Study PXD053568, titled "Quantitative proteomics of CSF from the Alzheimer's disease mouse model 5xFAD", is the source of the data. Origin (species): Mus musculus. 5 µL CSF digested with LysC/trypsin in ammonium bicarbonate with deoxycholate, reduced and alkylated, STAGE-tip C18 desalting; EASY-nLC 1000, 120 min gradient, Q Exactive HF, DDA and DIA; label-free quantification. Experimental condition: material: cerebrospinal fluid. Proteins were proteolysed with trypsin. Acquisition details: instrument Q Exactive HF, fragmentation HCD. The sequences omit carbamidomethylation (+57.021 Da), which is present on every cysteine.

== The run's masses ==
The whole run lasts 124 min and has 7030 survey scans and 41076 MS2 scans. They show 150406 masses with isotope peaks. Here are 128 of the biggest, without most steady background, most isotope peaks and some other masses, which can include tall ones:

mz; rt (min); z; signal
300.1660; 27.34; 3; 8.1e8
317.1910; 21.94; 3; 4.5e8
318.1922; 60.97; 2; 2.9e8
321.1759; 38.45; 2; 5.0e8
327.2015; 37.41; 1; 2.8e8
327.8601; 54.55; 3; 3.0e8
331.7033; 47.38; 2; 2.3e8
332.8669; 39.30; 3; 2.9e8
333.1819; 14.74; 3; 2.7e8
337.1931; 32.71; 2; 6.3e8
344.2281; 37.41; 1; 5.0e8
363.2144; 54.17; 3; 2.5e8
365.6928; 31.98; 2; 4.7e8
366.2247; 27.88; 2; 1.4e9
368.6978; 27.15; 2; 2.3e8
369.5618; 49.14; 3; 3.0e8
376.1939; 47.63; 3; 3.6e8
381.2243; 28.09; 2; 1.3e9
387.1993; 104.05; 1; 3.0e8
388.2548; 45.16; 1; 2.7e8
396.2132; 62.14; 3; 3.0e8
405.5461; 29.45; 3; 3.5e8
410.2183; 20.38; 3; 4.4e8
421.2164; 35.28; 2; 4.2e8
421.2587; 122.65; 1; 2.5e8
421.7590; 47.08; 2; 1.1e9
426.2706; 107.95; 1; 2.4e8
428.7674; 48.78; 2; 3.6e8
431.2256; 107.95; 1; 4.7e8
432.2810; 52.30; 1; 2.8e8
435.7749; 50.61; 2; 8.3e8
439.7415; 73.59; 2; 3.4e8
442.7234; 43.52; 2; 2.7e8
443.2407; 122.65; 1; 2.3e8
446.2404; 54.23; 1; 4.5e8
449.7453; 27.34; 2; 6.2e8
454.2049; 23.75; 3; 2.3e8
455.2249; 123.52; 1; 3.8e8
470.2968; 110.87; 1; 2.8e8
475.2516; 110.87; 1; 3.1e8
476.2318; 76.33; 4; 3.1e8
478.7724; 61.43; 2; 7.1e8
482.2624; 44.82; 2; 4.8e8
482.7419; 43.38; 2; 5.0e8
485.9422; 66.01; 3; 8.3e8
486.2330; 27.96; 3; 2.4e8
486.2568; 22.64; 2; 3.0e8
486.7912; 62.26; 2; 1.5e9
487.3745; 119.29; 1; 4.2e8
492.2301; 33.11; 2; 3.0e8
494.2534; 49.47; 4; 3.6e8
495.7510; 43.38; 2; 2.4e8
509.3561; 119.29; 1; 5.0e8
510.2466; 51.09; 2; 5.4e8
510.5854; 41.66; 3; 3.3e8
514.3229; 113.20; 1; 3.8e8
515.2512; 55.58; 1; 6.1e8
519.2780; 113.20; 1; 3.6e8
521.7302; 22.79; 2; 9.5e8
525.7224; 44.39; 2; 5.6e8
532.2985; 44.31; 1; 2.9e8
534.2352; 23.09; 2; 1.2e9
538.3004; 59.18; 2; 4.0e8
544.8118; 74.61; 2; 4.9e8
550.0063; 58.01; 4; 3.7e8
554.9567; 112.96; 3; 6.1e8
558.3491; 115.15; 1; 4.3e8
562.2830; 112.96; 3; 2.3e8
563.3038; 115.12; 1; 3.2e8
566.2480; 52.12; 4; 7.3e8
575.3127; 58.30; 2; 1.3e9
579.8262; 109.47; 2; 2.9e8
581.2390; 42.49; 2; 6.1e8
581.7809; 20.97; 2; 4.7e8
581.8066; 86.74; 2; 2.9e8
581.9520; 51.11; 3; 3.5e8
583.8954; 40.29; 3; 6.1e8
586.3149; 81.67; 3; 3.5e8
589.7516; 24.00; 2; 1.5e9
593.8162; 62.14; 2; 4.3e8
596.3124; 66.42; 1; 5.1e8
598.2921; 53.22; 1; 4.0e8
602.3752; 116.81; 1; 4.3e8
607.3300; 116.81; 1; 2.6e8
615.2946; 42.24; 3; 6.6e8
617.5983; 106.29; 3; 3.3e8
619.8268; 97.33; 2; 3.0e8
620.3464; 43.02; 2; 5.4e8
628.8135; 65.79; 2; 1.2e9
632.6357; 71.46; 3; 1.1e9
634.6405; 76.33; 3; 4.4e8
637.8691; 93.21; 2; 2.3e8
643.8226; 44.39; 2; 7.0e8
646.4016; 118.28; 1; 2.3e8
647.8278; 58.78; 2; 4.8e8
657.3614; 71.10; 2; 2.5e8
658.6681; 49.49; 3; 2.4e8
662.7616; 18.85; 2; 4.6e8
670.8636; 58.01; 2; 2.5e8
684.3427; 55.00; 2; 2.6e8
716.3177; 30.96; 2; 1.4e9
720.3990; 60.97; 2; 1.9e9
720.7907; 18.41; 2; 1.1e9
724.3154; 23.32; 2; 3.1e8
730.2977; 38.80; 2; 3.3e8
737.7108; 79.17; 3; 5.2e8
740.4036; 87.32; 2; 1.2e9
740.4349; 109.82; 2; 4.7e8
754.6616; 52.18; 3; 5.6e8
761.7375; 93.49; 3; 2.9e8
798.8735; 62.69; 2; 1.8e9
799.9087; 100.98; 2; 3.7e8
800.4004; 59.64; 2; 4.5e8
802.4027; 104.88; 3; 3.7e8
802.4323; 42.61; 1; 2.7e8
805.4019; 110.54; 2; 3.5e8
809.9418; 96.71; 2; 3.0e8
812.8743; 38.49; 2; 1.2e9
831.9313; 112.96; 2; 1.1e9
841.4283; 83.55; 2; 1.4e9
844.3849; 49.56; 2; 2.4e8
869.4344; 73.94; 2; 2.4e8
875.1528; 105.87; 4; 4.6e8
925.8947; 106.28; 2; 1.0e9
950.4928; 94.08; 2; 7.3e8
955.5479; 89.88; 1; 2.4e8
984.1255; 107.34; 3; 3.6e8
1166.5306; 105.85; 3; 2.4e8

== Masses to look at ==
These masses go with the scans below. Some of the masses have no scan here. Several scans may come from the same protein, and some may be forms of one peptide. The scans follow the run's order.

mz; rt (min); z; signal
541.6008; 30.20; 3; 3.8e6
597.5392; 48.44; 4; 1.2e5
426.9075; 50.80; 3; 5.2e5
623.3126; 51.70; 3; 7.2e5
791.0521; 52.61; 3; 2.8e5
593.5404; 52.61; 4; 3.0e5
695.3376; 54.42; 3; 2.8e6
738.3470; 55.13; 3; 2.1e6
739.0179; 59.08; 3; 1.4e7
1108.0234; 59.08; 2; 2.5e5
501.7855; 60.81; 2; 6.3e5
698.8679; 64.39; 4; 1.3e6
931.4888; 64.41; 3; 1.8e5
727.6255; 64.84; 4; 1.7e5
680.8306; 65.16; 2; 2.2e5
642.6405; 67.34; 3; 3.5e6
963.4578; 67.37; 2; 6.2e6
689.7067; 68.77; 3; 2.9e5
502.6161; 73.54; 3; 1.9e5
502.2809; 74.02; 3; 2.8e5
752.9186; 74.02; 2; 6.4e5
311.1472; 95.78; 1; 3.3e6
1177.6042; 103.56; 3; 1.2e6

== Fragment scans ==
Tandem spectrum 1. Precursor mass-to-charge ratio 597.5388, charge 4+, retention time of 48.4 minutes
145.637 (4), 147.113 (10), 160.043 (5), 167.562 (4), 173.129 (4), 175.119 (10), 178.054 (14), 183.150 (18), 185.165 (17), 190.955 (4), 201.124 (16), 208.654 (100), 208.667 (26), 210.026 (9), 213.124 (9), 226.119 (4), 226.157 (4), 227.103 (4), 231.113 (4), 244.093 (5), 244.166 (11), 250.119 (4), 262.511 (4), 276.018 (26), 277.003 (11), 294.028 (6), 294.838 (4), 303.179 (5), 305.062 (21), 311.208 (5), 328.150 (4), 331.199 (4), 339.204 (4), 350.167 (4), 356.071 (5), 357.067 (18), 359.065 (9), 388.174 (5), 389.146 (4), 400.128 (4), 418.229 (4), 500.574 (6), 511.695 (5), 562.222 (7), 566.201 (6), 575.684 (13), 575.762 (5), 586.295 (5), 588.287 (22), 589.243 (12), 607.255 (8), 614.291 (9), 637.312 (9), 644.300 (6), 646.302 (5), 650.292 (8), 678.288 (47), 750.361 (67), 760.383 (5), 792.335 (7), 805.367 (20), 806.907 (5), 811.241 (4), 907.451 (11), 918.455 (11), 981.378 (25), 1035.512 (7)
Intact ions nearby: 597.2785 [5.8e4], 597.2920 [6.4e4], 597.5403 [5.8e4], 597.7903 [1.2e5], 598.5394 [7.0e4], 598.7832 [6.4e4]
Leading candidate: RM[+15.9949]SESAPLPETHQFGEGVSSPK
Estimated probability: 99%
Source protein: Neurosecretory protein VGF (Vgf, Q0VGU4)
Peak assignments: 147.113 [y1], 226.157 [y2-H2O], 244.093 [int. GEG], 244.166 [y2], 328.150 [int. PET], 331.199 [y3], 388.174 [b7++], 418.229 [y4], 500.574 [y14+++], 589.243 [b5-H2O], 607.255 [b5], 614.291 [b6-CH4SO], 637.312 [y12++], 650.292 [a6], 678.288 [b6], 750.361 [y14++], 760.383 [y8], 805.367 [b14-H2O++], 806.907 [y15++], 907.451 [y9], 1035.512 [y10]

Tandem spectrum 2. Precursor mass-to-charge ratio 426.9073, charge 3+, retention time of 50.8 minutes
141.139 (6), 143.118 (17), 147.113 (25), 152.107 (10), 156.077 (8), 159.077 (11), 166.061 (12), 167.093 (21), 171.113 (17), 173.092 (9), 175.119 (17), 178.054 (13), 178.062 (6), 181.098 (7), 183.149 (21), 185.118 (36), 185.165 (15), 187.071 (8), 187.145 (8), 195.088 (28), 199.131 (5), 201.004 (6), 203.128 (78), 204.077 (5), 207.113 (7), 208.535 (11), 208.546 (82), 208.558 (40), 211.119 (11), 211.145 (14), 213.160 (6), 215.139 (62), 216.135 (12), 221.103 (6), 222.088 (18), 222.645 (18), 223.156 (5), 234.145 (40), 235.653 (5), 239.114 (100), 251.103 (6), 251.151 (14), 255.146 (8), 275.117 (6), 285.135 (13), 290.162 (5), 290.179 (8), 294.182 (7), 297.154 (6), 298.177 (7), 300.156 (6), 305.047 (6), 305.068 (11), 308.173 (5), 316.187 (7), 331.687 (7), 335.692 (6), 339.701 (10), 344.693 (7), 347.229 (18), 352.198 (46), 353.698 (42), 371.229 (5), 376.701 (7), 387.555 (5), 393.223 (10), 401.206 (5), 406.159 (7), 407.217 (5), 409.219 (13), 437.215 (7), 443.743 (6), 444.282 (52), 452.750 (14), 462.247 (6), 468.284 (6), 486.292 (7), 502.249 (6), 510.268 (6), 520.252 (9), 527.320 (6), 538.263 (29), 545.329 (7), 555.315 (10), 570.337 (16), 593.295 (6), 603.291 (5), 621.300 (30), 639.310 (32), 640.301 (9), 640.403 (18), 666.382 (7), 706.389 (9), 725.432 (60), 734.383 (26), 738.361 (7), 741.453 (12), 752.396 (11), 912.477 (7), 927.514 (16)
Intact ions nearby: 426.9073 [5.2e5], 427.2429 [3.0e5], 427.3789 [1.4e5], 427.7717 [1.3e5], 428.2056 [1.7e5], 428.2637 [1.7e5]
Leading candidate: THLGETLT[-18.0106]PLSK
Estimated probability: 85%
Close rivals: THLGET[-18.0106]LTPLSK (prob. 5%)
The doubt is over which residue is modified.
Source protein: Neurosecretory protein VGF (Vgf, Q0VGU4)
Peak assignments, taking the likeliest candidate: 147.113 [y1], 211.119 [a2], 216.135 [y2-H2O], 221.103 [b2-H2O], 222.645 [y4++], 234.145 [y2], 239.114 [b2], 294.182 [int. LT[-18.0106]P], 298.177 [int. TLT[-18.0106]], 300.156 [int. LGE], 308.173 [int. HLG], 347.229 [y3], 352.198 [b3], 371.229 [y7++], 376.701 [b7++], 393.223 [y11+++], 401.206 [int. LGET], 409.219 [b4], 437.215 [int. HLGE], 444.282 [y4], 510.268 [a5], 520.252 [b5-H2O], 527.320 [y5], 538.263 [b5], 621.300 [b6-H2O], 639.310 [b6], 640.403 [y6], 734.383 [b7-H2O], 741.453 [y7], 752.396 [b7], 927.514 [y9]

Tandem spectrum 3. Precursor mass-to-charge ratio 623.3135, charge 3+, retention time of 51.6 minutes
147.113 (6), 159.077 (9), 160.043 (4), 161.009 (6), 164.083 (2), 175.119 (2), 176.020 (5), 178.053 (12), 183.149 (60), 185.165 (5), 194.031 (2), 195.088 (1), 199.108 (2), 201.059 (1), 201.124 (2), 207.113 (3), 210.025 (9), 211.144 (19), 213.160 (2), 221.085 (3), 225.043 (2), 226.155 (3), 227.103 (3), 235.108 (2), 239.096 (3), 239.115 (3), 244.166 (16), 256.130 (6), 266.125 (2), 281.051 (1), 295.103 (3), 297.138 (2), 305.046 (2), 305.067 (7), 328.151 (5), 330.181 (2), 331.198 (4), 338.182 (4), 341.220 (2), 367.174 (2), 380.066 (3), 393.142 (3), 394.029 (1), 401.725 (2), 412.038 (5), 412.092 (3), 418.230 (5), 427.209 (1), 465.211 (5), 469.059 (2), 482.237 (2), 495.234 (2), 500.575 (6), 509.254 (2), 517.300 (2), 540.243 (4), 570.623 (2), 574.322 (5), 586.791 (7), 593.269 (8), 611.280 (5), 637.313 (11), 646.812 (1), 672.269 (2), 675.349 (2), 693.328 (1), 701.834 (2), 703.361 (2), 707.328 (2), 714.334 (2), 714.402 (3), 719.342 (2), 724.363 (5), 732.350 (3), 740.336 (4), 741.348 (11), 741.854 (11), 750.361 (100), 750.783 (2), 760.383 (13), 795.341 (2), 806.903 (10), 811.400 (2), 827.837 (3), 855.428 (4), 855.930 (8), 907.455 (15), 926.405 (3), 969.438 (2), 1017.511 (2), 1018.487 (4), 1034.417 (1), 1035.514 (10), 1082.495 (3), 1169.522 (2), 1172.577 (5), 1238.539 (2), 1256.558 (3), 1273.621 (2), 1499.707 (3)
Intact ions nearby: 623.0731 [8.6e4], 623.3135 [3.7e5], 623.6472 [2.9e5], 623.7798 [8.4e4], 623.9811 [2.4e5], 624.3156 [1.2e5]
Against scan 1, the neutral mass is about 519.21 Da lighter. The peaks in common include scan 1's y3, y4, y8, y9, y10, y12++, y14++ and y15++. Moved by the same mass: scan 1's b6 to 159.077 (b2 here).
Leading candidate: SAPLPETHQFGEGVSSPK
Estimated probability: 99%
Source protein: Neurosecretory protein VGF (Vgf, Q0VGU4)
Peak assignments: 147.113 [y1], 159.077 [b2], 183.149 [int. PL-CO], 199.108 [int. PE-CO], 211.144 [int. PL], 226.155 [y2-H2O], 227.103 [int. PE], 239.115 [int. TH], 244.166 [y2], 256.130 [b3], 266.125 [int. HQ], 328.151 [int. PET], 331.198 [y3], 367.174 [int. THQ], 418.230 [y4], 465.211 [int. PETH], 509.254 [y10-H2O++], 517.300 [y5], 570.623 [y16+++], 574.322 [y6], 586.791 [y11++], 593.269 [int. PETHQ], 637.313 [y12++], 675.349 [int. PLPETH], 693.328 [y13-NH3++], 701.834 [y13++], 703.361 [y7], 740.336 [int. PETHQF], 741.854 [y14-NH3++], 750.361 [y14++], 760.383 [y8], 806.903 [y15++], 855.428 [y16++], 855.930 [y16++ isotope], 907.455 [y9], 1018.487 [y10-NH3], 1035.514 [y10], 1172.577 [y11], 1273.621 [y12], 1499.707 [y14]

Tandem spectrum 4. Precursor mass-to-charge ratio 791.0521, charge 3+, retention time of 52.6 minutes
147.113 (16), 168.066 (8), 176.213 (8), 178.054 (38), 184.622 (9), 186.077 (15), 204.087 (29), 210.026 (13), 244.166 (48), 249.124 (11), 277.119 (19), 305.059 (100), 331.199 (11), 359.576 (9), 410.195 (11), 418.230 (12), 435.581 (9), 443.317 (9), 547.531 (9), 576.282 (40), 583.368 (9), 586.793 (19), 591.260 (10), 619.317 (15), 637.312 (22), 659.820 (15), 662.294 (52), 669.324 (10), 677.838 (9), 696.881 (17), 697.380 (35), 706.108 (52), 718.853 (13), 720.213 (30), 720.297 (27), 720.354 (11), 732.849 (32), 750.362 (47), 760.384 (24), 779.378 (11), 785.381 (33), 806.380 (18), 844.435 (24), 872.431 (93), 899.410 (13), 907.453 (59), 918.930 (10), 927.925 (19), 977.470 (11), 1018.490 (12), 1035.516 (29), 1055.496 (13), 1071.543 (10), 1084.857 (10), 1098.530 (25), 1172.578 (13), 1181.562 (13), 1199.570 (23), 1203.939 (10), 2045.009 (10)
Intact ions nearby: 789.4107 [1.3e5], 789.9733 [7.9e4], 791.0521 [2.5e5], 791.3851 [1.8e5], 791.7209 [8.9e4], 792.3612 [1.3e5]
Relative to scan 1, this peptide measures about 15.99 Da lighter. Recurring here: that scan's y2, y3, y4, y8, y9, y10, y12++ and y14++. Shifted by that mass: scan 1's b5 to 591.260, b6 to 662.294.
Leading candidate: RMSESAPLPETHQFGEGVSSPK
Estimated probability: 99%
Source protein: Neurosecretory protein VGF (Vgf, Q0VGU4)
Peak assignments: 147.113 [y1], 244.166 [y2], 331.199 [y3], 418.230 [y4], 586.793 [y11++], 591.260 [b5], 637.312 [y12++], 659.820 [b12-H2O++], 662.294 [b6], 732.849 [b13++], 750.362 [y14++], 760.384 [y8], 785.381 [precursor-NH3+++], 806.380 [b14++], 844.435 [a8], 872.431 [b8], 899.410 [b16++], 907.453 [y9], 918.930 [b17-H2O++], 927.925 [b17++], 977.470 [b18++], 1018.490 [y10-NH3], 1035.516 [y10], 1055.496 [b20-H2O++], 1098.530 [b10], 1172.578 [y11], 1181.562 [b11-H2O], 1199.570 [b11]

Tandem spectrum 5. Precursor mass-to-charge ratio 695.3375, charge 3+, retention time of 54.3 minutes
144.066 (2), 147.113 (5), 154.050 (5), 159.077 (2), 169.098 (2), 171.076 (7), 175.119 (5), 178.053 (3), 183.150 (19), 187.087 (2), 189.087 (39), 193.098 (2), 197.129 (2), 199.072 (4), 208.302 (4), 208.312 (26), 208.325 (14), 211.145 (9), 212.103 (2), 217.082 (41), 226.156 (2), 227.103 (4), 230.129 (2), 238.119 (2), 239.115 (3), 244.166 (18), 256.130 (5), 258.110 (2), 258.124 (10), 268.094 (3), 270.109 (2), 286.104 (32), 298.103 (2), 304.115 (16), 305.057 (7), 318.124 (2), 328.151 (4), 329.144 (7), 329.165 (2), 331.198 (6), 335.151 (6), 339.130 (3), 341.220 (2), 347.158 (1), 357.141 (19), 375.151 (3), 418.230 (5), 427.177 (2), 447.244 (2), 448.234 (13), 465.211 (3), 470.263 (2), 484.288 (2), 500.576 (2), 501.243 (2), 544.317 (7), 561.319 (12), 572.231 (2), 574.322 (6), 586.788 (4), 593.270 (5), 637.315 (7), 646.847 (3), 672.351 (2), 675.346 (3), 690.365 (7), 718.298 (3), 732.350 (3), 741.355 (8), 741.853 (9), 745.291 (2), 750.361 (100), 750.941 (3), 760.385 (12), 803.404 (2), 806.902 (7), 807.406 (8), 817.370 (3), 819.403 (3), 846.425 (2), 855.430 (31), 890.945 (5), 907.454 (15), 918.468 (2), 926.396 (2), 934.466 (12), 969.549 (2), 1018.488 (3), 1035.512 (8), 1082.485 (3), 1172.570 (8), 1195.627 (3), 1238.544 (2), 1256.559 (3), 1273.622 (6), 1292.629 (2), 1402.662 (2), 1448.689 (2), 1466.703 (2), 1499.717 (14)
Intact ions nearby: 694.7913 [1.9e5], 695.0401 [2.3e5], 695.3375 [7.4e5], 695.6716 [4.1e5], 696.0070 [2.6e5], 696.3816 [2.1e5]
Relative to scan 3, this peptide measures about 216.07 Da heavier. Recurring here: scan 3's y11, y11++, y12, y12++, y14, y14++, y15++ and y16++. Shifted by that mass: that scan's b2 to 375.151 (b4 here).
Leading candidate: SESAPLPETHQFGEGVSSPK
Estimated probability: 99%
Source protein: Neurosecretory protein VGF (Vgf, Q0VGU4)
Peak assignments: 147.113 [y1], 159.077 [int. SA], 169.098 [int. AP], 183.150 [int. PL-CO], 189.087 [a2], 199.072 [b2-H2O], 211.145 [int. PL], 217.082 [b2], 226.156 [y2-H2O], 227.103 [int. PE], 238.119 [int. SAP-H2O], 239.115 [int. TH], 244.166 [y2], 256.130 [int. SAP], 286.104 [b3-H2O], 304.115 [b3], 328.151 [int. PET], 331.198 [y3], 347.158 [a4], 357.141 [b4-H2O], 375.151 [b4], 418.230 [y4], 465.211 [int. PETH], 574.322 [y6], 586.788 [y11++], 593.270 [int. PETHQ], 637.315 [y12++], 675.346 [int. PLPETH], 741.355 [y14-H2O++], 741.853 [y14-NH3++], 750.361 [y14++], 760.385 [y8], 806.902 [y15++], 807.406 [y15++ isotope], 846.425 [y16-H2O++], 855.430 [y16++], 890.945 [y17++], 907.454 [y9], 934.466 [y18++], 1018.488 [y10-NH3], 1035.512 [y10], 1172.570 [y11], 1273.622 [y12], 1402.662 [y13], 1499.717 [y14]

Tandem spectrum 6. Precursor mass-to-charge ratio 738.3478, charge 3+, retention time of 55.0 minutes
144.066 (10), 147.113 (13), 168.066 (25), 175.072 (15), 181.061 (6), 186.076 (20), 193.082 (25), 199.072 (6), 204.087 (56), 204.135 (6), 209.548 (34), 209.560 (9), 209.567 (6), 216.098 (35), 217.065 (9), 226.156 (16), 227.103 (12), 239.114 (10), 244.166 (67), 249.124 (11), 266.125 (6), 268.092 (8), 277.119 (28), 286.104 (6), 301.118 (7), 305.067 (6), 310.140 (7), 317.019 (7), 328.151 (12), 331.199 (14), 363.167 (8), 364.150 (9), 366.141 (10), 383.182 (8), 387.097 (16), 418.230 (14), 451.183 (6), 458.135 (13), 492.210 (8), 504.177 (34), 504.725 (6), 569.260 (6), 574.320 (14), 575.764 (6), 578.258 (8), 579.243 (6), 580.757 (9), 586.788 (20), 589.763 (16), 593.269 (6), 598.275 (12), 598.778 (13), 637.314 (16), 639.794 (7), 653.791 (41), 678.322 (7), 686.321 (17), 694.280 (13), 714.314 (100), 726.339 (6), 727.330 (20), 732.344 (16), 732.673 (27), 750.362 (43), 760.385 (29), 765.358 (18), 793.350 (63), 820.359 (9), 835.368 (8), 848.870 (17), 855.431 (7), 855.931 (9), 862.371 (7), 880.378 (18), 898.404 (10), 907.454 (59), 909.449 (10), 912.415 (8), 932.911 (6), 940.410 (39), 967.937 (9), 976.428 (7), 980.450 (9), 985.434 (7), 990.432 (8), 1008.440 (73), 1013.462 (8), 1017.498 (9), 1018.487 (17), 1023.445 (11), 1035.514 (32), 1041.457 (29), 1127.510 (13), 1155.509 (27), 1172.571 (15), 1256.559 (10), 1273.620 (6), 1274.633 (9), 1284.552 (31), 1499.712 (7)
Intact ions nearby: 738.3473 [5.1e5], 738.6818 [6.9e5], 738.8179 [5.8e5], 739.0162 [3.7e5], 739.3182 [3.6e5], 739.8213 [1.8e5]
Leading candidate: M[+15.9949]S[-18.0106]ESAPLPETHQFGEGVSSPK
Estimated probability: 45%
Close rivals: M[+15.9949]SES[-18.0106]APLPETHQFGEGVSSPK (prob. 25%); M[+15.9949]SE[-18.0106]SAPLPETHQFGEGVSSPK (prob. 20%)
The doubt is over which residue is modified.
Source protein: Neurosecretory protein VGF (Vgf, Q0VGU4)
Peak assignments, taking the likeliest candidate: 147.113 [y1], 175.072 [int. SS], 181.061 [int. S[-18.0106]E-H2O], 199.072 [int. S[-18.0106]E], 217.065 [b2], 226.156 [y2-H2O], 227.103 [int. PE], 239.114 [int. TH], 244.166 [y2], 266.125 [int. HQ], 268.092 [int. S[-18.0106]ES-H2O], 286.104 [int. S[-18.0106]ES], 310.140 [int. PET-H2O], 328.151 [int. PET], 331.199 [y3], 418.230 [y4], 504.177 [b5], 574.320 [y6], 580.757 [b11-H2O++], 586.788 [y11++], 589.763 [b11++], 593.269 [int. PETHQ], 637.314 [y12++], 653.791 [b12++], 686.321 [a7], 714.314 [b7], 727.330 [b13++], 732.344 [precursor-H2O+++], 732.673 [precursor-NH3+++], 750.362 [y14++], 760.385 [y8], 793.350 [b8-H2O], 820.359 [b15++], 848.870 [b16++], 855.431 [y16++], 855.931 [y16++ isotope], 898.404 [b17++], 907.454 [y9], 912.415 [a9], 932.911 [b18-H2O++], 940.410 [b9], 976.428 [b19-H2O++], 985.434 [b19++], 1013.462 [a10], 1017.498 [y10-H2O], 1018.487 [y10-NH3], 1023.445 [b10-H2O], 1035.514 [y10], 1041.457 [b10], 1172.571 [y11], 1273.620 [y12], 1274.633 [y12 isotope], 1499.712 [y14]

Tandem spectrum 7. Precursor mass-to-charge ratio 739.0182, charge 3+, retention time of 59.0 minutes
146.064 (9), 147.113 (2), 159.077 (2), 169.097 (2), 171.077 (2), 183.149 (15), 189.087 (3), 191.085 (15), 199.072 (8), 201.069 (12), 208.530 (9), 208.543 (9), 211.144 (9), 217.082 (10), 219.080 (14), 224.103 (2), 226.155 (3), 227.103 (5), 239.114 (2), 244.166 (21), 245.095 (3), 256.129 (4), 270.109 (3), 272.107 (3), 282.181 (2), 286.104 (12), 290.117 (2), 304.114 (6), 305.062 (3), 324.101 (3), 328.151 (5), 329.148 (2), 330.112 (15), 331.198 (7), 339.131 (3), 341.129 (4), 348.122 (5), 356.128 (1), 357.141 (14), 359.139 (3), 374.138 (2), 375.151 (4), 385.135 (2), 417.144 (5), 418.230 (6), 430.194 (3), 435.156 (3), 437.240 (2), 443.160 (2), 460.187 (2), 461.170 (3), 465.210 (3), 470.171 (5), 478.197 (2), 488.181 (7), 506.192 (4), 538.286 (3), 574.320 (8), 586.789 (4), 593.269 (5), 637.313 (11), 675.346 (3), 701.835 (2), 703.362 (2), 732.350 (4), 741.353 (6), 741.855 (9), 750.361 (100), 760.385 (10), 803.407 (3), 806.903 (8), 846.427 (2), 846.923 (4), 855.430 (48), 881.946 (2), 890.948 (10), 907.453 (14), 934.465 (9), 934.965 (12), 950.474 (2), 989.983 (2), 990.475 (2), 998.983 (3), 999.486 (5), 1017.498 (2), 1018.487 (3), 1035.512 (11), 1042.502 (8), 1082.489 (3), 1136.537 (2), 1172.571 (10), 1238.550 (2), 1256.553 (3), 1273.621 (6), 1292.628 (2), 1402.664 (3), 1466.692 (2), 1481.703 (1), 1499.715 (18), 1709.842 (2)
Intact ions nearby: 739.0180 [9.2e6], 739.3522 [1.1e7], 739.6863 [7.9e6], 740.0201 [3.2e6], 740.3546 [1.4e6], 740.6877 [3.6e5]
Against scan 5, the neutral mass is about 131.04 Da heavier. Shared peaks include scan 5's y12++, y13, y14, y14++, y15++, y16++, y17++ and y18++. Shifted by that mass: scan 5's b2 to 348.122 (b3 here), b3 to 435.156 (b4 here), b4 to 506.192 (b5 here).
Leading candidate: MSESAPLPETHQFGEGVSSPK
Estimated probability: 99%
Source protein: Neurosecretory protein VGF (Vgf, Q0VGU4)
Peak assignments: 147.113 [y1], 159.077 [int. SA], 169.097 [int. AP], 183.149 [int. PL-CO], 189.087 [int. SE-CO], 191.085 [a2], 199.072 [int. SE-H2O], 201.069 [b2-H2O], 211.144 [int. PL], 217.082 [int. SE], 219.080 [b2], 226.155 [y2-H2O], 227.103 [int. PE], 239.114 [int. TH], 244.166 [y2], 256.129 [int. SAP], 282.181 [int. APL], 286.104 [int. SES-H2O], 304.114 [int. SES], 328.151 [int. PET], 330.112 [b3-H2O], 331.198 [y3], 348.122 [b3], 375.151 [int. SESA], 417.144 [b4-H2O], 418.230 [y4], 435.156 [b4], 437.240 [int. PLPE], 465.210 [int. PETH], 478.197 [a5], 488.181 [b5-H2O], 506.192 [b5], 538.286 [int. PLPET], 574.320 [y6], 586.789 [y11++], 593.269 [int. PETHQ], 637.313 [y12++], 675.346 [int. PLPETH], 701.835 [y13++], 703.362 [y7], 741.353 [y14-H2O++], 741.855 [y14-NH3++], 750.361 [y14++], 760.385 [y8], 806.903 [y15++], 846.427 [y16-H2O++], 846.923 [y16-NH3++], 855.430 [y16++], 881.946 [y17-H2O++], 890.948 [y17++], 907.453 [y9], 934.465 [y18++], 934.965 [y18++ isotope], 989.983 [y19-H2O++], 990.475 [y19-NH3++], 998.983 [y19++], 999.486 [y19++ isotope], 1017.498 [y10-H2O], 1018.487 [y10-NH3], 1035.512 [y10], 1042.502 [y20++], 1172.571 [y11], 1273.621 [y12], 1402.664 [y13], 1481.703 [y14-H2O], 1499.715 [y14], 1709.842 [y16]

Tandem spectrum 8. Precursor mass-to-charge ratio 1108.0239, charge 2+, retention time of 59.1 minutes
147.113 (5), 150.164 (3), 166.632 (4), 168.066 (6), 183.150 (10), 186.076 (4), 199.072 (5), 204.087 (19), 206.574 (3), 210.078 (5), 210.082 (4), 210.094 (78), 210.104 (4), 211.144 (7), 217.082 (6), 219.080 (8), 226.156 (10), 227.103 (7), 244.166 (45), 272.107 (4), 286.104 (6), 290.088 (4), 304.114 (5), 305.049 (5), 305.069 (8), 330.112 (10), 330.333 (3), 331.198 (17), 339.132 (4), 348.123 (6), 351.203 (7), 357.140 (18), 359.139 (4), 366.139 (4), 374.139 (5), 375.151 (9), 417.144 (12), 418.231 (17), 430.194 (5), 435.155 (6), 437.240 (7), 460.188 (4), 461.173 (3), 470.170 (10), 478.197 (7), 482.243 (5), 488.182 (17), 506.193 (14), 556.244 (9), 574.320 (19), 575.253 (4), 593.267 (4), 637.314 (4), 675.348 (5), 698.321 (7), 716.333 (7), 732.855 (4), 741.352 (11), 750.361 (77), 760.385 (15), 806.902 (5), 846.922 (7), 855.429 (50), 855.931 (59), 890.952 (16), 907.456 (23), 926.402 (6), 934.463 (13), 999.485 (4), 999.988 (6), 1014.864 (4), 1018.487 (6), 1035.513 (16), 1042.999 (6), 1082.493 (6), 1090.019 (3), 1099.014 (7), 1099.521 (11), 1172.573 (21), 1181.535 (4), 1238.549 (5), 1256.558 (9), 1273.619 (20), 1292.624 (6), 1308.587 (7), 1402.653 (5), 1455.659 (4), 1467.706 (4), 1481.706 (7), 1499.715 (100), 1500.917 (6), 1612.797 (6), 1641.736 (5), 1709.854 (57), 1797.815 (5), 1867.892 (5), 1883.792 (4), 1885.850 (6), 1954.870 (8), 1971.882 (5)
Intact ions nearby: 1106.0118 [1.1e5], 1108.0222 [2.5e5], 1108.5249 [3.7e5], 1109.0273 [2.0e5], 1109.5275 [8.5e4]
The same neutral mass as scan 7, at another charge and at about the same time. The peaks in common include scan 7's y13, y14, y14++, y15++, y16, y16++, y17++ and y18++.
Leading candidate: MSESAPLPETHQFGEGVSSPK
Estimated probability: 99%
Source protein: Neurosecretory protein VGF (Vgf, Q0VGU4)
Peak assignments: 147.113 [y1], 183.150 [int. PL-CO], 199.072 [int. SE-H2O], 211.144 [int. PL], 217.082 [int. SE], 219.080 [b2], 226.156 [y2-H2O], 227.103 [int. PE], 244.166 [y2], 286.104 [int. SES-H2O], 304.114 [int. SES], 330.112 [b3-H2O], 331.198 [y3], 348.123 [b3], 375.151 [int. SESA], 417.144 [b4-H2O], 418.231 [y4], 435.155 [b4], 437.240 [int. PLPE], 478.197 [a5], 488.182 [b5-H2O], 506.193 [b5], 574.320 [y6], 593.267 [int. PETHQ], 637.314 [y12++], 675.348 [int. PLPETH], 698.321 [b7-H2O], 716.333 [b7], 741.352 [y14-H2O++], 750.361 [y14++], 760.385 [y8], 806.902 [y15++], 846.922 [y16-NH3++], 855.429 [y16++], 855.931 [y16++ isotope], 890.952 [y17++], 907.456 [y9], 934.463 [y18++], 1018.487 [y10-NH3], 1035.513 [y10], 1099.014 [precursor-H2O++], 1099.521 [precursor-H2O++ isotope], 1172.573 [y11], 1273.619 [y12], 1308.587 [b12], 1402.653 [y13], 1455.659 [b13], 1481.706 [y14-H2O], 1499.715 [y14], 1612.797 [y15], 1641.736 [b15], 1709.854 [y16], 1797.815 [b17], 1971.882 [b19]

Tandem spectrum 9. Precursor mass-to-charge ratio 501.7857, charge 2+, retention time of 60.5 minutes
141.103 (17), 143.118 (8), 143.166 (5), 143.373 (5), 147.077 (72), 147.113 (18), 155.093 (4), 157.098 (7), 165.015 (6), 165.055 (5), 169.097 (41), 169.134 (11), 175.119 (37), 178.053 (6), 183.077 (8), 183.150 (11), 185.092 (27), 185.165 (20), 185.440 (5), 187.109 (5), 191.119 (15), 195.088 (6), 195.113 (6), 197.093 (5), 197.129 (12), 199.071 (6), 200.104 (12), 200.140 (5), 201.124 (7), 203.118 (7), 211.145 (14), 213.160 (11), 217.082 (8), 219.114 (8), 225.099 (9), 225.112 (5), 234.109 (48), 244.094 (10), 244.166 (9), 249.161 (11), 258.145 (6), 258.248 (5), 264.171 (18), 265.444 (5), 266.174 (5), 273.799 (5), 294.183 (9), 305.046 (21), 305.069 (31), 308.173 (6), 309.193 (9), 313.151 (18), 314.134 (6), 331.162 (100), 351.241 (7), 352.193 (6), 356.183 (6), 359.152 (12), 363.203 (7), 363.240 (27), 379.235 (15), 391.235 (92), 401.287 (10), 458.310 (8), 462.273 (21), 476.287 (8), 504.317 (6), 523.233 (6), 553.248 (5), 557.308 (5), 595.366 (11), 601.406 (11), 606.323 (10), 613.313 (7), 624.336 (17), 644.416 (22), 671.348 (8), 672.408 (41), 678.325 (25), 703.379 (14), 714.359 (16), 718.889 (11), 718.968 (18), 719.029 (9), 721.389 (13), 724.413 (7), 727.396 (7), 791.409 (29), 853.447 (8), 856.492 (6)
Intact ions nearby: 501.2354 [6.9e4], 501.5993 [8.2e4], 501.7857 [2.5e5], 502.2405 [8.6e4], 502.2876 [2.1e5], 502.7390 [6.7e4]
Leading candidate: APLPPPVPSQ
Estimated probability: 99%
Source protein: Neurosecretory protein VGF (Vgf, Q0VGU4)
Peak assignments: 141.103 [a2], 147.077 [y1], 169.097 [b2], 217.082 [y2-NH3], 234.109 [y2], 264.171 [b3-H2O], 294.183 [int. PPV], 313.151 [y3-H2O], 314.134 [y3-NH3], 331.162 [y3], 351.241 [a4], 379.235 [b4], 391.235 [int. PPPV], 476.287 [b5], 606.323 [y6-H2O], 624.336 [y6], 644.416 [a7], 672.408 [b7], 703.379 [y7-H2O], 721.389 [y7], 856.492 [b9]

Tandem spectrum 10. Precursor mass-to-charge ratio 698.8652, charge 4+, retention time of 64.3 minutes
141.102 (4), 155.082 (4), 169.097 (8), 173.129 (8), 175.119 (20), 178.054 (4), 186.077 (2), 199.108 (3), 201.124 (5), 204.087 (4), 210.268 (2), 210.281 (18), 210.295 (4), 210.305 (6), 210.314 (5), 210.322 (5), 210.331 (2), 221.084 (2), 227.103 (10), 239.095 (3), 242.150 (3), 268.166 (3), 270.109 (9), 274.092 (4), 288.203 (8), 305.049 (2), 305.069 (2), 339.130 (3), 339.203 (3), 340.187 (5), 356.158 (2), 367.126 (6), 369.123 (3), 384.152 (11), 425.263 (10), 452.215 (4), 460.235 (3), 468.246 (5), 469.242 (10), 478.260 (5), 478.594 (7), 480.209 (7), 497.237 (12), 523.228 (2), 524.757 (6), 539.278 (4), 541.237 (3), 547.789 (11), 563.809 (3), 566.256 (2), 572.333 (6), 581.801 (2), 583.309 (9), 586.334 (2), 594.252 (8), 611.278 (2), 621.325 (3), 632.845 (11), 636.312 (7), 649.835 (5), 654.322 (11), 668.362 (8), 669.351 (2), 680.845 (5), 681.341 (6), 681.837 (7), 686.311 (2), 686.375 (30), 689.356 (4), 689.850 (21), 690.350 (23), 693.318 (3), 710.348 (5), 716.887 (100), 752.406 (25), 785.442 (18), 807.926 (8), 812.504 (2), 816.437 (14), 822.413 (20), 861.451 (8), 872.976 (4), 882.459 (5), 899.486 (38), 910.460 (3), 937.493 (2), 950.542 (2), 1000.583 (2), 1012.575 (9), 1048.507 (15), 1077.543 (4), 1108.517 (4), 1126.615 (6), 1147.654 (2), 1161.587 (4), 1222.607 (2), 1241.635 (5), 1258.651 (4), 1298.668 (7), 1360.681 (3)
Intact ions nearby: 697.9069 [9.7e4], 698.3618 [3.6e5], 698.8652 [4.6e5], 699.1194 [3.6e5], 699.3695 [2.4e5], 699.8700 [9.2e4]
Leading candidate: SQTHSLPAPEIQAPAVAPPRPQTQDR
Estimated probability: 99%
Source protein: Neurosecretory protein VGF (Vgf, Q0VGU4)
Peak assignments: 141.102 [int. PA-CO], 169.097 [int. PA], 173.129 [int. SL-CO], 175.119 [y1], 199.108 [int. PE-CO], 201.124 [int. SL], 227.103 [int. PE], 242.150 [int. IQ], 268.166 [int. PAV], 339.203 [int. APAV], 340.187 [int. PEI], 460.235 [b9++], 468.246 [int. PEIQ], 478.260 [y13+++], 478.594 [y13+++ isotope], 523.228 [b5-H2O], 524.757 [b10++], 539.278 [y9-NH3++], 541.237 [b5], 547.789 [y9++], 583.309 [y10++], 632.845 [y11++], 636.312 [b6-H2O], 654.322 [b6], 668.362 [y12++], 680.845 [b13++], 681.341 [b13++ isotope], 681.837 [b13++ 2nd isotope], 716.887 [y13++], 752.406 [y14++], 807.926 [y15-NH3++], 816.437 [y15++], 822.413 [b8], 872.976 [y16++], 882.459 [y7-H2O], 937.493 [y17++], 1048.507 [b10], 1077.543 [y9-NH3], 1126.615 [y21++], 1161.587 [b11], 1360.681 [b13]

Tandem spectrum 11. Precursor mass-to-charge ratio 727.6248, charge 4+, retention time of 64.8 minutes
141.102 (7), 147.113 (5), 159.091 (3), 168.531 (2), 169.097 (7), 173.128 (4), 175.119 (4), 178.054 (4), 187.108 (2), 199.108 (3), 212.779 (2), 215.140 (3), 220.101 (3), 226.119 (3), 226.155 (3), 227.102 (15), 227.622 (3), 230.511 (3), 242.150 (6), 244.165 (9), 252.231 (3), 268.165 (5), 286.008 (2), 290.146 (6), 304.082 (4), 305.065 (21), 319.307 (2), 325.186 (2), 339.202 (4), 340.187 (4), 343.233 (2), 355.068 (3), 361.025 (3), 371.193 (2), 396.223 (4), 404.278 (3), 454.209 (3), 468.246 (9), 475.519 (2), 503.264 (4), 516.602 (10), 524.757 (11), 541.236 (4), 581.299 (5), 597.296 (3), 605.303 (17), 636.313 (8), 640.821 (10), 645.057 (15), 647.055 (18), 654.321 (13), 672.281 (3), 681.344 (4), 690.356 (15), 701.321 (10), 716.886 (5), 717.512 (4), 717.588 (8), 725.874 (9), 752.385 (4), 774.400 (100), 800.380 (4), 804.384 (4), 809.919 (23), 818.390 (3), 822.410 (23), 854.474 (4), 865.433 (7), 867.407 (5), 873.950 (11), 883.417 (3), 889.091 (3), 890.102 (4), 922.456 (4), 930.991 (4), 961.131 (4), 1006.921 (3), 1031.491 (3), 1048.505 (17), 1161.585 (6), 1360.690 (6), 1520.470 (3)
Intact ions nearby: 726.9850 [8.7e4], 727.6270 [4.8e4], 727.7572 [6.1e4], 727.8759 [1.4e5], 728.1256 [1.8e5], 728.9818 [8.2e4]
Compared with scan 10, this peptide measures about 115.04 Da heavier. Shared peaks include scan 10's b5, b6, b8, b10, b10++, b11 and b13. Shifted by that mass, divided by the ion's charge: that scan's y9++ to 605.303 (y10++ here), y10++ to 640.821 (y11++ here), y11++ to 690.356 (y12++ here), y12++ to 725.874 (y13++ here), y13++ to 774.400 (y14++ here).
Leading candidate: SQTHSLPAPEIQAPAVAPPRPQTQDRD
Estimated probability: 99%
Source protein: Neurosecretory protein VGF (Vgf, Q0VGU4)
Peak assignments: 141.102 [int. PA-CO], 169.097 [int. PA], 199.108 [int. PE-CO], 226.119 [int. PQ], 227.102 [int. PE], 242.150 [int. IQ], 268.165 [int. PAV], 290.146 [y2], 339.202 [int. APAV], 340.187 [int. PEI], 371.193 [int. EIQ], 454.209 [b4], 468.246 [int. PEIQ], 516.602 [y14+++], 524.757 [b10++], 541.236 [b5], 581.299 [b11++], 605.303 [y10++], 636.313 [b6-H2O], 640.821 [y11++], 654.321 [b6], 681.344 [y12-H2O++], 690.356 [y12++], 725.874 [y13++], 774.400 [y14++], 809.919 [y15++], 822.410 [b8], 865.433 [y16-NH3++], 873.950 [y16++], 1048.505 [b10], 1161.585 [b11], 1360.690 [b13]

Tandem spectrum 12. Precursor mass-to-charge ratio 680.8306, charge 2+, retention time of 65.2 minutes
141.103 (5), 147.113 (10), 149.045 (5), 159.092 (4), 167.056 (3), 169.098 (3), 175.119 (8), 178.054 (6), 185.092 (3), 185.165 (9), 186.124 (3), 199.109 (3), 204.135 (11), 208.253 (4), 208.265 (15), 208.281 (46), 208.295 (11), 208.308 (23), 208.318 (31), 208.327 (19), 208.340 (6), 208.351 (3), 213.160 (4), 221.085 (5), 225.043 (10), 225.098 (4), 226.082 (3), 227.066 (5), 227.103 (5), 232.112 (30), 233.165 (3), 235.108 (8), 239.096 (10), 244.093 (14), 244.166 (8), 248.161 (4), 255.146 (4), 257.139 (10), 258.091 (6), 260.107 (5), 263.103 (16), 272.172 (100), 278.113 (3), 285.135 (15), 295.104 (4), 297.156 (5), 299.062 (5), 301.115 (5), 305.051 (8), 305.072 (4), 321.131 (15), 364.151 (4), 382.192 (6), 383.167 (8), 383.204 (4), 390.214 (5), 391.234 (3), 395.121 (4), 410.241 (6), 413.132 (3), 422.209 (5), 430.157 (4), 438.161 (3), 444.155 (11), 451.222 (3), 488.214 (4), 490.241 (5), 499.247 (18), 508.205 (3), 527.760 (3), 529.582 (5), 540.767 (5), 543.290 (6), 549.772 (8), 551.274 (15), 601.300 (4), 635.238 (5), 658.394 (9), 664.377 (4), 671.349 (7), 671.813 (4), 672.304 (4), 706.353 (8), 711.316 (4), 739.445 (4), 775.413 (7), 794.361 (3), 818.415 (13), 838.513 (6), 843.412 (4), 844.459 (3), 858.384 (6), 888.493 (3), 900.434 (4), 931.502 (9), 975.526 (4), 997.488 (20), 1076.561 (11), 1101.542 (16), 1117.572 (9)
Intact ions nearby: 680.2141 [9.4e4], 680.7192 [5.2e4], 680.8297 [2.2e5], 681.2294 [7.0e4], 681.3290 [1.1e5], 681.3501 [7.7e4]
Leading candidate: DQGELFQGVDPR
Estimated probability: 99%
Source protein: Neurosecretory protein VGF (Vgf, Q0VGU4)
Peak assignments: 175.119 [y1], 226.082 [b2-H2O], 227.066 [b2-NH3], 244.093 [b2], 255.146 [y2-NH3], 272.172 [y2], 301.115 [b3], 413.132 [b4-NH3], 430.157 [b4], 543.290 [y5], 671.349 [y6], 818.415 [y7], 931.502 [y8], 1117.572 [y10]

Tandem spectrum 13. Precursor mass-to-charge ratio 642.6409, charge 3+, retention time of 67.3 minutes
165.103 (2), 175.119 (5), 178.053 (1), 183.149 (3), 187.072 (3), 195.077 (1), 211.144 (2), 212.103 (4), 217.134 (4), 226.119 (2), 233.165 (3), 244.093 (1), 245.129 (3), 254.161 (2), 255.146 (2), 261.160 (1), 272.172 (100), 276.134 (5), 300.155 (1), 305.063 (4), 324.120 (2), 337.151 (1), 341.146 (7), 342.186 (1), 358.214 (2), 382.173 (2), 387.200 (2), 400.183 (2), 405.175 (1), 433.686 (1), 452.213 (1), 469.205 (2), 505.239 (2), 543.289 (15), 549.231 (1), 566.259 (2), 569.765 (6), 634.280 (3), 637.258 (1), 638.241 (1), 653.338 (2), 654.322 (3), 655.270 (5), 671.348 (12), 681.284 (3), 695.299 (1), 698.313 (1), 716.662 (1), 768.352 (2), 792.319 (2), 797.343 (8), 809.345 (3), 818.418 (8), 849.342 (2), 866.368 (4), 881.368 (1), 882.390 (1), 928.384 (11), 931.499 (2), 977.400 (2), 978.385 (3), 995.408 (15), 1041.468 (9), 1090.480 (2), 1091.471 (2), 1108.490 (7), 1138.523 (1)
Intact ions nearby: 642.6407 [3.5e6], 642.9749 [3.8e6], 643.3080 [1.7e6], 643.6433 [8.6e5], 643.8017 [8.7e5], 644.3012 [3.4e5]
Compared with scan 12, this peptide measures about 565.25 Da heavier. Recurring here: scan 12's y1, y2, y5, y6, y7 and y8. Shifted by that mass: scan 12's b2 to 809.345 (b7 here), b3 to 866.368 (b8 here), b4 to 995.408 (b9 here).
Leading candidate: NPEPQDQGELFQGVDPR
Estimated probability: 99%
Source protein: Neurosecretory protein VGF (Vgf, Q0VGU4)
Peak assignments: 175.119 [y1], 187.072 [int. GE], 195.077 [b2-NH3], 212.103 [b2], 226.119 [int. PQ], 233.165 [int. LF-CO], 244.093 [int. QD], 254.161 [y2-H2O], 255.146 [y2-NH3], 261.160 [int. LF], 272.172 [y2], 276.134 [int. FQ], 300.155 [int. GEL], 324.120 [b3-NH3], 341.146 [b3], 387.200 [y3], 400.183 [int. QGVD], 452.213 [int. PEPQ], 469.205 [int. PQDQ], 543.289 [y5], 549.231 [b5-NH3], 566.259 [b5], 653.338 [y6-H2O], 654.322 [y6-NH3], 655.270 [int. PQDQGE], 671.348 [y6], 681.284 [b6], 695.299 [int. PEPQDQ], 792.319 [b7-NH3], 809.345 [b7], 818.418 [y7], 849.342 [b8-NH3], 866.368 [b8], 931.499 [y8], 977.400 [b9-H2O], 978.385 [b9-NH3], 995.408 [b9], 1090.480 [b10-H2O], 1091.471 [b10-NH3], 1108.490 [b10]
Further peaks fit a co-eluting peptide: FPLMYEENSR (2+, m/z 643.30): 245.129 [b2], 358.214 [b3], 505.239 [y4], 634.280 [y5], 797.343 [y6], 928.384 [y7], 1041.468 [y8], 1138.523 [y9]

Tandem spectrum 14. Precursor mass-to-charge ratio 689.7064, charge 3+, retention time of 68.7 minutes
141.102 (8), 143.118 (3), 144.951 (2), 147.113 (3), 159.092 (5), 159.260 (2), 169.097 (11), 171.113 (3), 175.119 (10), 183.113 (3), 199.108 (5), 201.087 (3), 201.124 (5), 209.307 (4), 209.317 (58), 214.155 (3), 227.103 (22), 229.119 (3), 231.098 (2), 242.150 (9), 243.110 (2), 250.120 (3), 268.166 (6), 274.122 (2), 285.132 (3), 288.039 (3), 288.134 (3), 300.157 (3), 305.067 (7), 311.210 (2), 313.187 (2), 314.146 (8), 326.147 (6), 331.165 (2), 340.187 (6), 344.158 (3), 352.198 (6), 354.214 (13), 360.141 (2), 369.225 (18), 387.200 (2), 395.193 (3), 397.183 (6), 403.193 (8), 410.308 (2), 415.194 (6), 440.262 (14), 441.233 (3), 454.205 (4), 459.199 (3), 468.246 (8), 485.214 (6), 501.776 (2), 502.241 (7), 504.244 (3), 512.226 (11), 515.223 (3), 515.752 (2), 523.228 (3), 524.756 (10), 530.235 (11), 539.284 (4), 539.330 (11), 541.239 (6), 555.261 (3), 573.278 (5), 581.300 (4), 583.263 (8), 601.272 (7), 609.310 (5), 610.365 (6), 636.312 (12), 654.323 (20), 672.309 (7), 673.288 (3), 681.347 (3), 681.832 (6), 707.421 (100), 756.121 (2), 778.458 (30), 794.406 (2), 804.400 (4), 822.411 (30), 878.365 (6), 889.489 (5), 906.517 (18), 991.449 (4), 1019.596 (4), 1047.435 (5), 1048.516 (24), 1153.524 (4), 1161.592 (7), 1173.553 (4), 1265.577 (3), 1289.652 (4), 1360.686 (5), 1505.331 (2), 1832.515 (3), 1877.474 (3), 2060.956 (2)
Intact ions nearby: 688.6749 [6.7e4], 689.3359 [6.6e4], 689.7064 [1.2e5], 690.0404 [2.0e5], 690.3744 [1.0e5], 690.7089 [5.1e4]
Compared with scan 10, the neutral mass is about 725.33 Da lighter. Recurring here: scan 10's b5, b6, b8, b10, b10++, b11, b13 and y1. Shifted by that mass, divided by the ion's charge: scan 10's y13++ to 354.214 (y7++ here).
Leading candidate: SQTHSLPAPEIQAPAVAPPR
Estimated probability: 99%
Source protein: Neurosecretory protein VGF (Vgf, Q0VGU4)
Peak assignments: 141.102 [int. PA-CO], 143.118 [int. AV-CO], 169.097 [int. PA], 171.113 [int. AV], 175.119 [y1], 183.113 [int. SL-H2O], 199.108 [int. PE-CO], 201.124 [int. SL], 214.155 [int. IQ-CO], 227.103 [int. PE], 242.150 [int. IQ], 268.166 [int. PAV], 313.187 [int. IQA], 326.147 [int. THS], 340.187 [int. PEI], 352.198 [y3-NH3], 354.214 [y7++], 369.225 [y3], 395.193 [int. PAPE], 403.193 [b8-NH3++], 440.262 [y4], 454.205 [b4], 468.246 [int. PEIQ], 515.752 [b10-H2O++], 523.228 [b5-H2O], 524.756 [b10++], 539.284 [int. PEIQA], 539.330 [y5], 541.239 [b5], 581.300 [b11++], 610.365 [y6], 636.312 [b6-H2O], 654.323 [b6], 707.421 [y7], 778.458 [y8], 804.400 [b8-H2O], 822.411 [b8], 889.489 [y9-NH3], 906.517 [y9], 1019.596 [y10], 1048.516 [b10], 1161.592 [b11], 1289.652 [b12], 1360.686 [b13]

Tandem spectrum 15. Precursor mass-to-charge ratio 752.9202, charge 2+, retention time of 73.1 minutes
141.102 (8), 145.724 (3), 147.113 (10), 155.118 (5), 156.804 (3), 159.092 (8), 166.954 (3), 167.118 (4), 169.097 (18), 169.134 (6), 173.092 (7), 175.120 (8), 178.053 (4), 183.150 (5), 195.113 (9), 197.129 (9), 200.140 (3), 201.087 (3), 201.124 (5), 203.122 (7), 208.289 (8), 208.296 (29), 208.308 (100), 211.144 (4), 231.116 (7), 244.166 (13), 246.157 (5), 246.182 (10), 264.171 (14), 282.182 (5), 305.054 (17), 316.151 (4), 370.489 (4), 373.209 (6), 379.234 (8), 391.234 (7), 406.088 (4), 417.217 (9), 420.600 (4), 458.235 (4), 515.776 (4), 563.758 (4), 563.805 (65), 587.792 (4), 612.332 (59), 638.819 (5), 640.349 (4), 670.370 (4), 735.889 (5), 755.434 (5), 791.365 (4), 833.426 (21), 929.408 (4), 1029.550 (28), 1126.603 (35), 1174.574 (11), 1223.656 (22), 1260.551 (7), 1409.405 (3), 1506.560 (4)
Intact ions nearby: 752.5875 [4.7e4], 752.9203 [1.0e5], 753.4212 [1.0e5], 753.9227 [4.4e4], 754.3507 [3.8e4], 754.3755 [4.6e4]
Against scan 9, the neutral mass is about 502.27 Da heavier. The peaks in common include that scan's b2 and b4. Shifted by that mass: scan 9's y3 to 833.426 (y7 here), y6 to 1126.603 (y10 here), y7 to 1223.656 (y11 here).
Leading candidate: APLPPPVPSQFQAR
Estimated probability: 99%
Source protein: Neurosecretory protein VGF (Vgf, Q0VGU4)
Peak assignments: 141.102 [a2], 167.118 [int. PP-CO], 169.097 [b2], 169.134 [int. PV-CO], 175.120 [y1], 183.150 [int. PL-CO], 195.113 [int. PP], 197.129 [int. PV], 211.144 [int. PL], 246.157 [y2], 264.171 [b3-H2O], 282.182 [b3], 379.234 [b4], 391.234 [int. PPPV], 417.217 [y7++], 458.235 [y8-NH3++], 563.805 [y10++], 612.332 [y11++], 833.426 [y7], 1029.550 [y9], 1126.603 [y10], 1223.656 [y11]

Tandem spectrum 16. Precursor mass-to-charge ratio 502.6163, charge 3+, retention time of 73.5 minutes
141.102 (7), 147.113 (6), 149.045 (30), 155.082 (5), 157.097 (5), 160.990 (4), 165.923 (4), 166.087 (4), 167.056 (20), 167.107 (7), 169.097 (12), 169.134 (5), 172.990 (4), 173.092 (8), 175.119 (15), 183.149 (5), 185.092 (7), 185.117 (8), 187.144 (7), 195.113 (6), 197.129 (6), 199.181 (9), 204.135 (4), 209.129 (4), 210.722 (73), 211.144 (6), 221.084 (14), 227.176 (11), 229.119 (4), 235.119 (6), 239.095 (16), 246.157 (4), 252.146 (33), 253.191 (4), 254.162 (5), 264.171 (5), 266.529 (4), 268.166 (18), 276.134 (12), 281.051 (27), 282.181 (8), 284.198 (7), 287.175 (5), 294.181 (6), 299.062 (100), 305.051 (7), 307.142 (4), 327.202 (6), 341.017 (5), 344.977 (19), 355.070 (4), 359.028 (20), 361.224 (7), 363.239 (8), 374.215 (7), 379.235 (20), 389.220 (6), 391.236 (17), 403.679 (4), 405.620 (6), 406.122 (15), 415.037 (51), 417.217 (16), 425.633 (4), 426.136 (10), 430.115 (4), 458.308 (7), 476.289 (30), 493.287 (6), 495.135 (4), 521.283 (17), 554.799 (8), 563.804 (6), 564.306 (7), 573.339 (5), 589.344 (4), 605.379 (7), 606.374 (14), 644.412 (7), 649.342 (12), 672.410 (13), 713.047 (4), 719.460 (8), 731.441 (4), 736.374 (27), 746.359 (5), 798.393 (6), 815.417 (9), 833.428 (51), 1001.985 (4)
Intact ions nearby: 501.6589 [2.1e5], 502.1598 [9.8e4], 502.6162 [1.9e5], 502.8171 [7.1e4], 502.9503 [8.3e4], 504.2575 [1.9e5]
Leading candidate: APLPPPVPSQFQAR at M+1
Estimated probability: 99%
Source protein: Neurosecretory protein VGF (Vgf, Q0VGU4)
Peak assignments: 141.102 [a2], 169.097 [b2], 175.119 [y1], 246.157 [y2], 264.171 [b3-H2O], 282.181 [b3], 294.181 [int. PPV], 361.224 [b4-H2O], 374.215 [y3], 379.235 [b4], 391.236 [int. PPPV], 417.217 [y7++], 476.289 [b5], 521.283 [y4], 554.799 [y10-H2O++], 563.804 [y10++], 564.306 [y10++ isotope], 573.339 [b6], 644.412 [a7], 649.342 [y5], 672.410 [b7], 736.374 [y6], 815.417 [y7-H2O], 833.428 [y7]

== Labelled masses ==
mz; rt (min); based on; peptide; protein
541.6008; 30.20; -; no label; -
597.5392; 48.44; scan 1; RM[+15.9949]SESAPLPETHQFGEGVSSPK; Vgf
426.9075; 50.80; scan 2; THLGETLT[-18.0106]PLSK (site uncertain); Vgf
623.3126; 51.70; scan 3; SAPLPETHQFGEGVSSPK; Vgf
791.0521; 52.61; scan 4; RMSESAPLPETHQFGEGVSSPK; Vgf
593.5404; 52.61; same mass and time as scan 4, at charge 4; RMSESAPLPETHQFGEGVSSPK; Vgf
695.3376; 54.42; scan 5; SESAPLPETHQFGEGVSSPK; Vgf
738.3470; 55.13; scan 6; M[+15.9949]S[-18.0106]ESAPLPETHQFGEGVSSPK (site uncertain); Vgf
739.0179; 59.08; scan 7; MSESAPLPETHQFGEGVSSPK; Vgf
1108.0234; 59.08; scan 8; MSESAPLPETHQFGEGVSSPK; Vgf
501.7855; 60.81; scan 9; APLPPPVPSQ; Vgf
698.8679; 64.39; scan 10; SQTHSLPAPEIQAPAVAPPRPQTQDR; Vgf
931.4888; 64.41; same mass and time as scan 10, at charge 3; SQTHSLPAPEIQAPAVAPPRPQTQDR; Vgf
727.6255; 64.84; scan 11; SQTHSLPAPEIQAPAVAPPRPQTQDRD; Vgf
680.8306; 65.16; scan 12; DQGELFQGVDPR; Vgf
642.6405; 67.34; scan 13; NPEPQDQGELFQGVDPR; Vgf
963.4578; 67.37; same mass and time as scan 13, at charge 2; NPEPQDQGELFQGVDPR; Vgf
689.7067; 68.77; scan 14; SQTHSLPAPEIQAPAVAPPR; Vgf
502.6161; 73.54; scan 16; APLPPPVPSQFQAR at M+1; Vgf
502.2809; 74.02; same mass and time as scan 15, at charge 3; APLPPPVPSQFQAR; Vgf
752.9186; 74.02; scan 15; APLPPPVPSQFQAR; Vgf
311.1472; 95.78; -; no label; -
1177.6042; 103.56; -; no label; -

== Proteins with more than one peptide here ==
- Scans 1, 2, 3, 4, 5, 6, 7, 8, 9, 10, 11, 12, 13, 14, 15 and 16: 12 peptides of Neurosecretory protein VGF (Vgf, Q0VGU4). These scans cover residues 65-81, 123-149 and 224-270 of its 617 residues.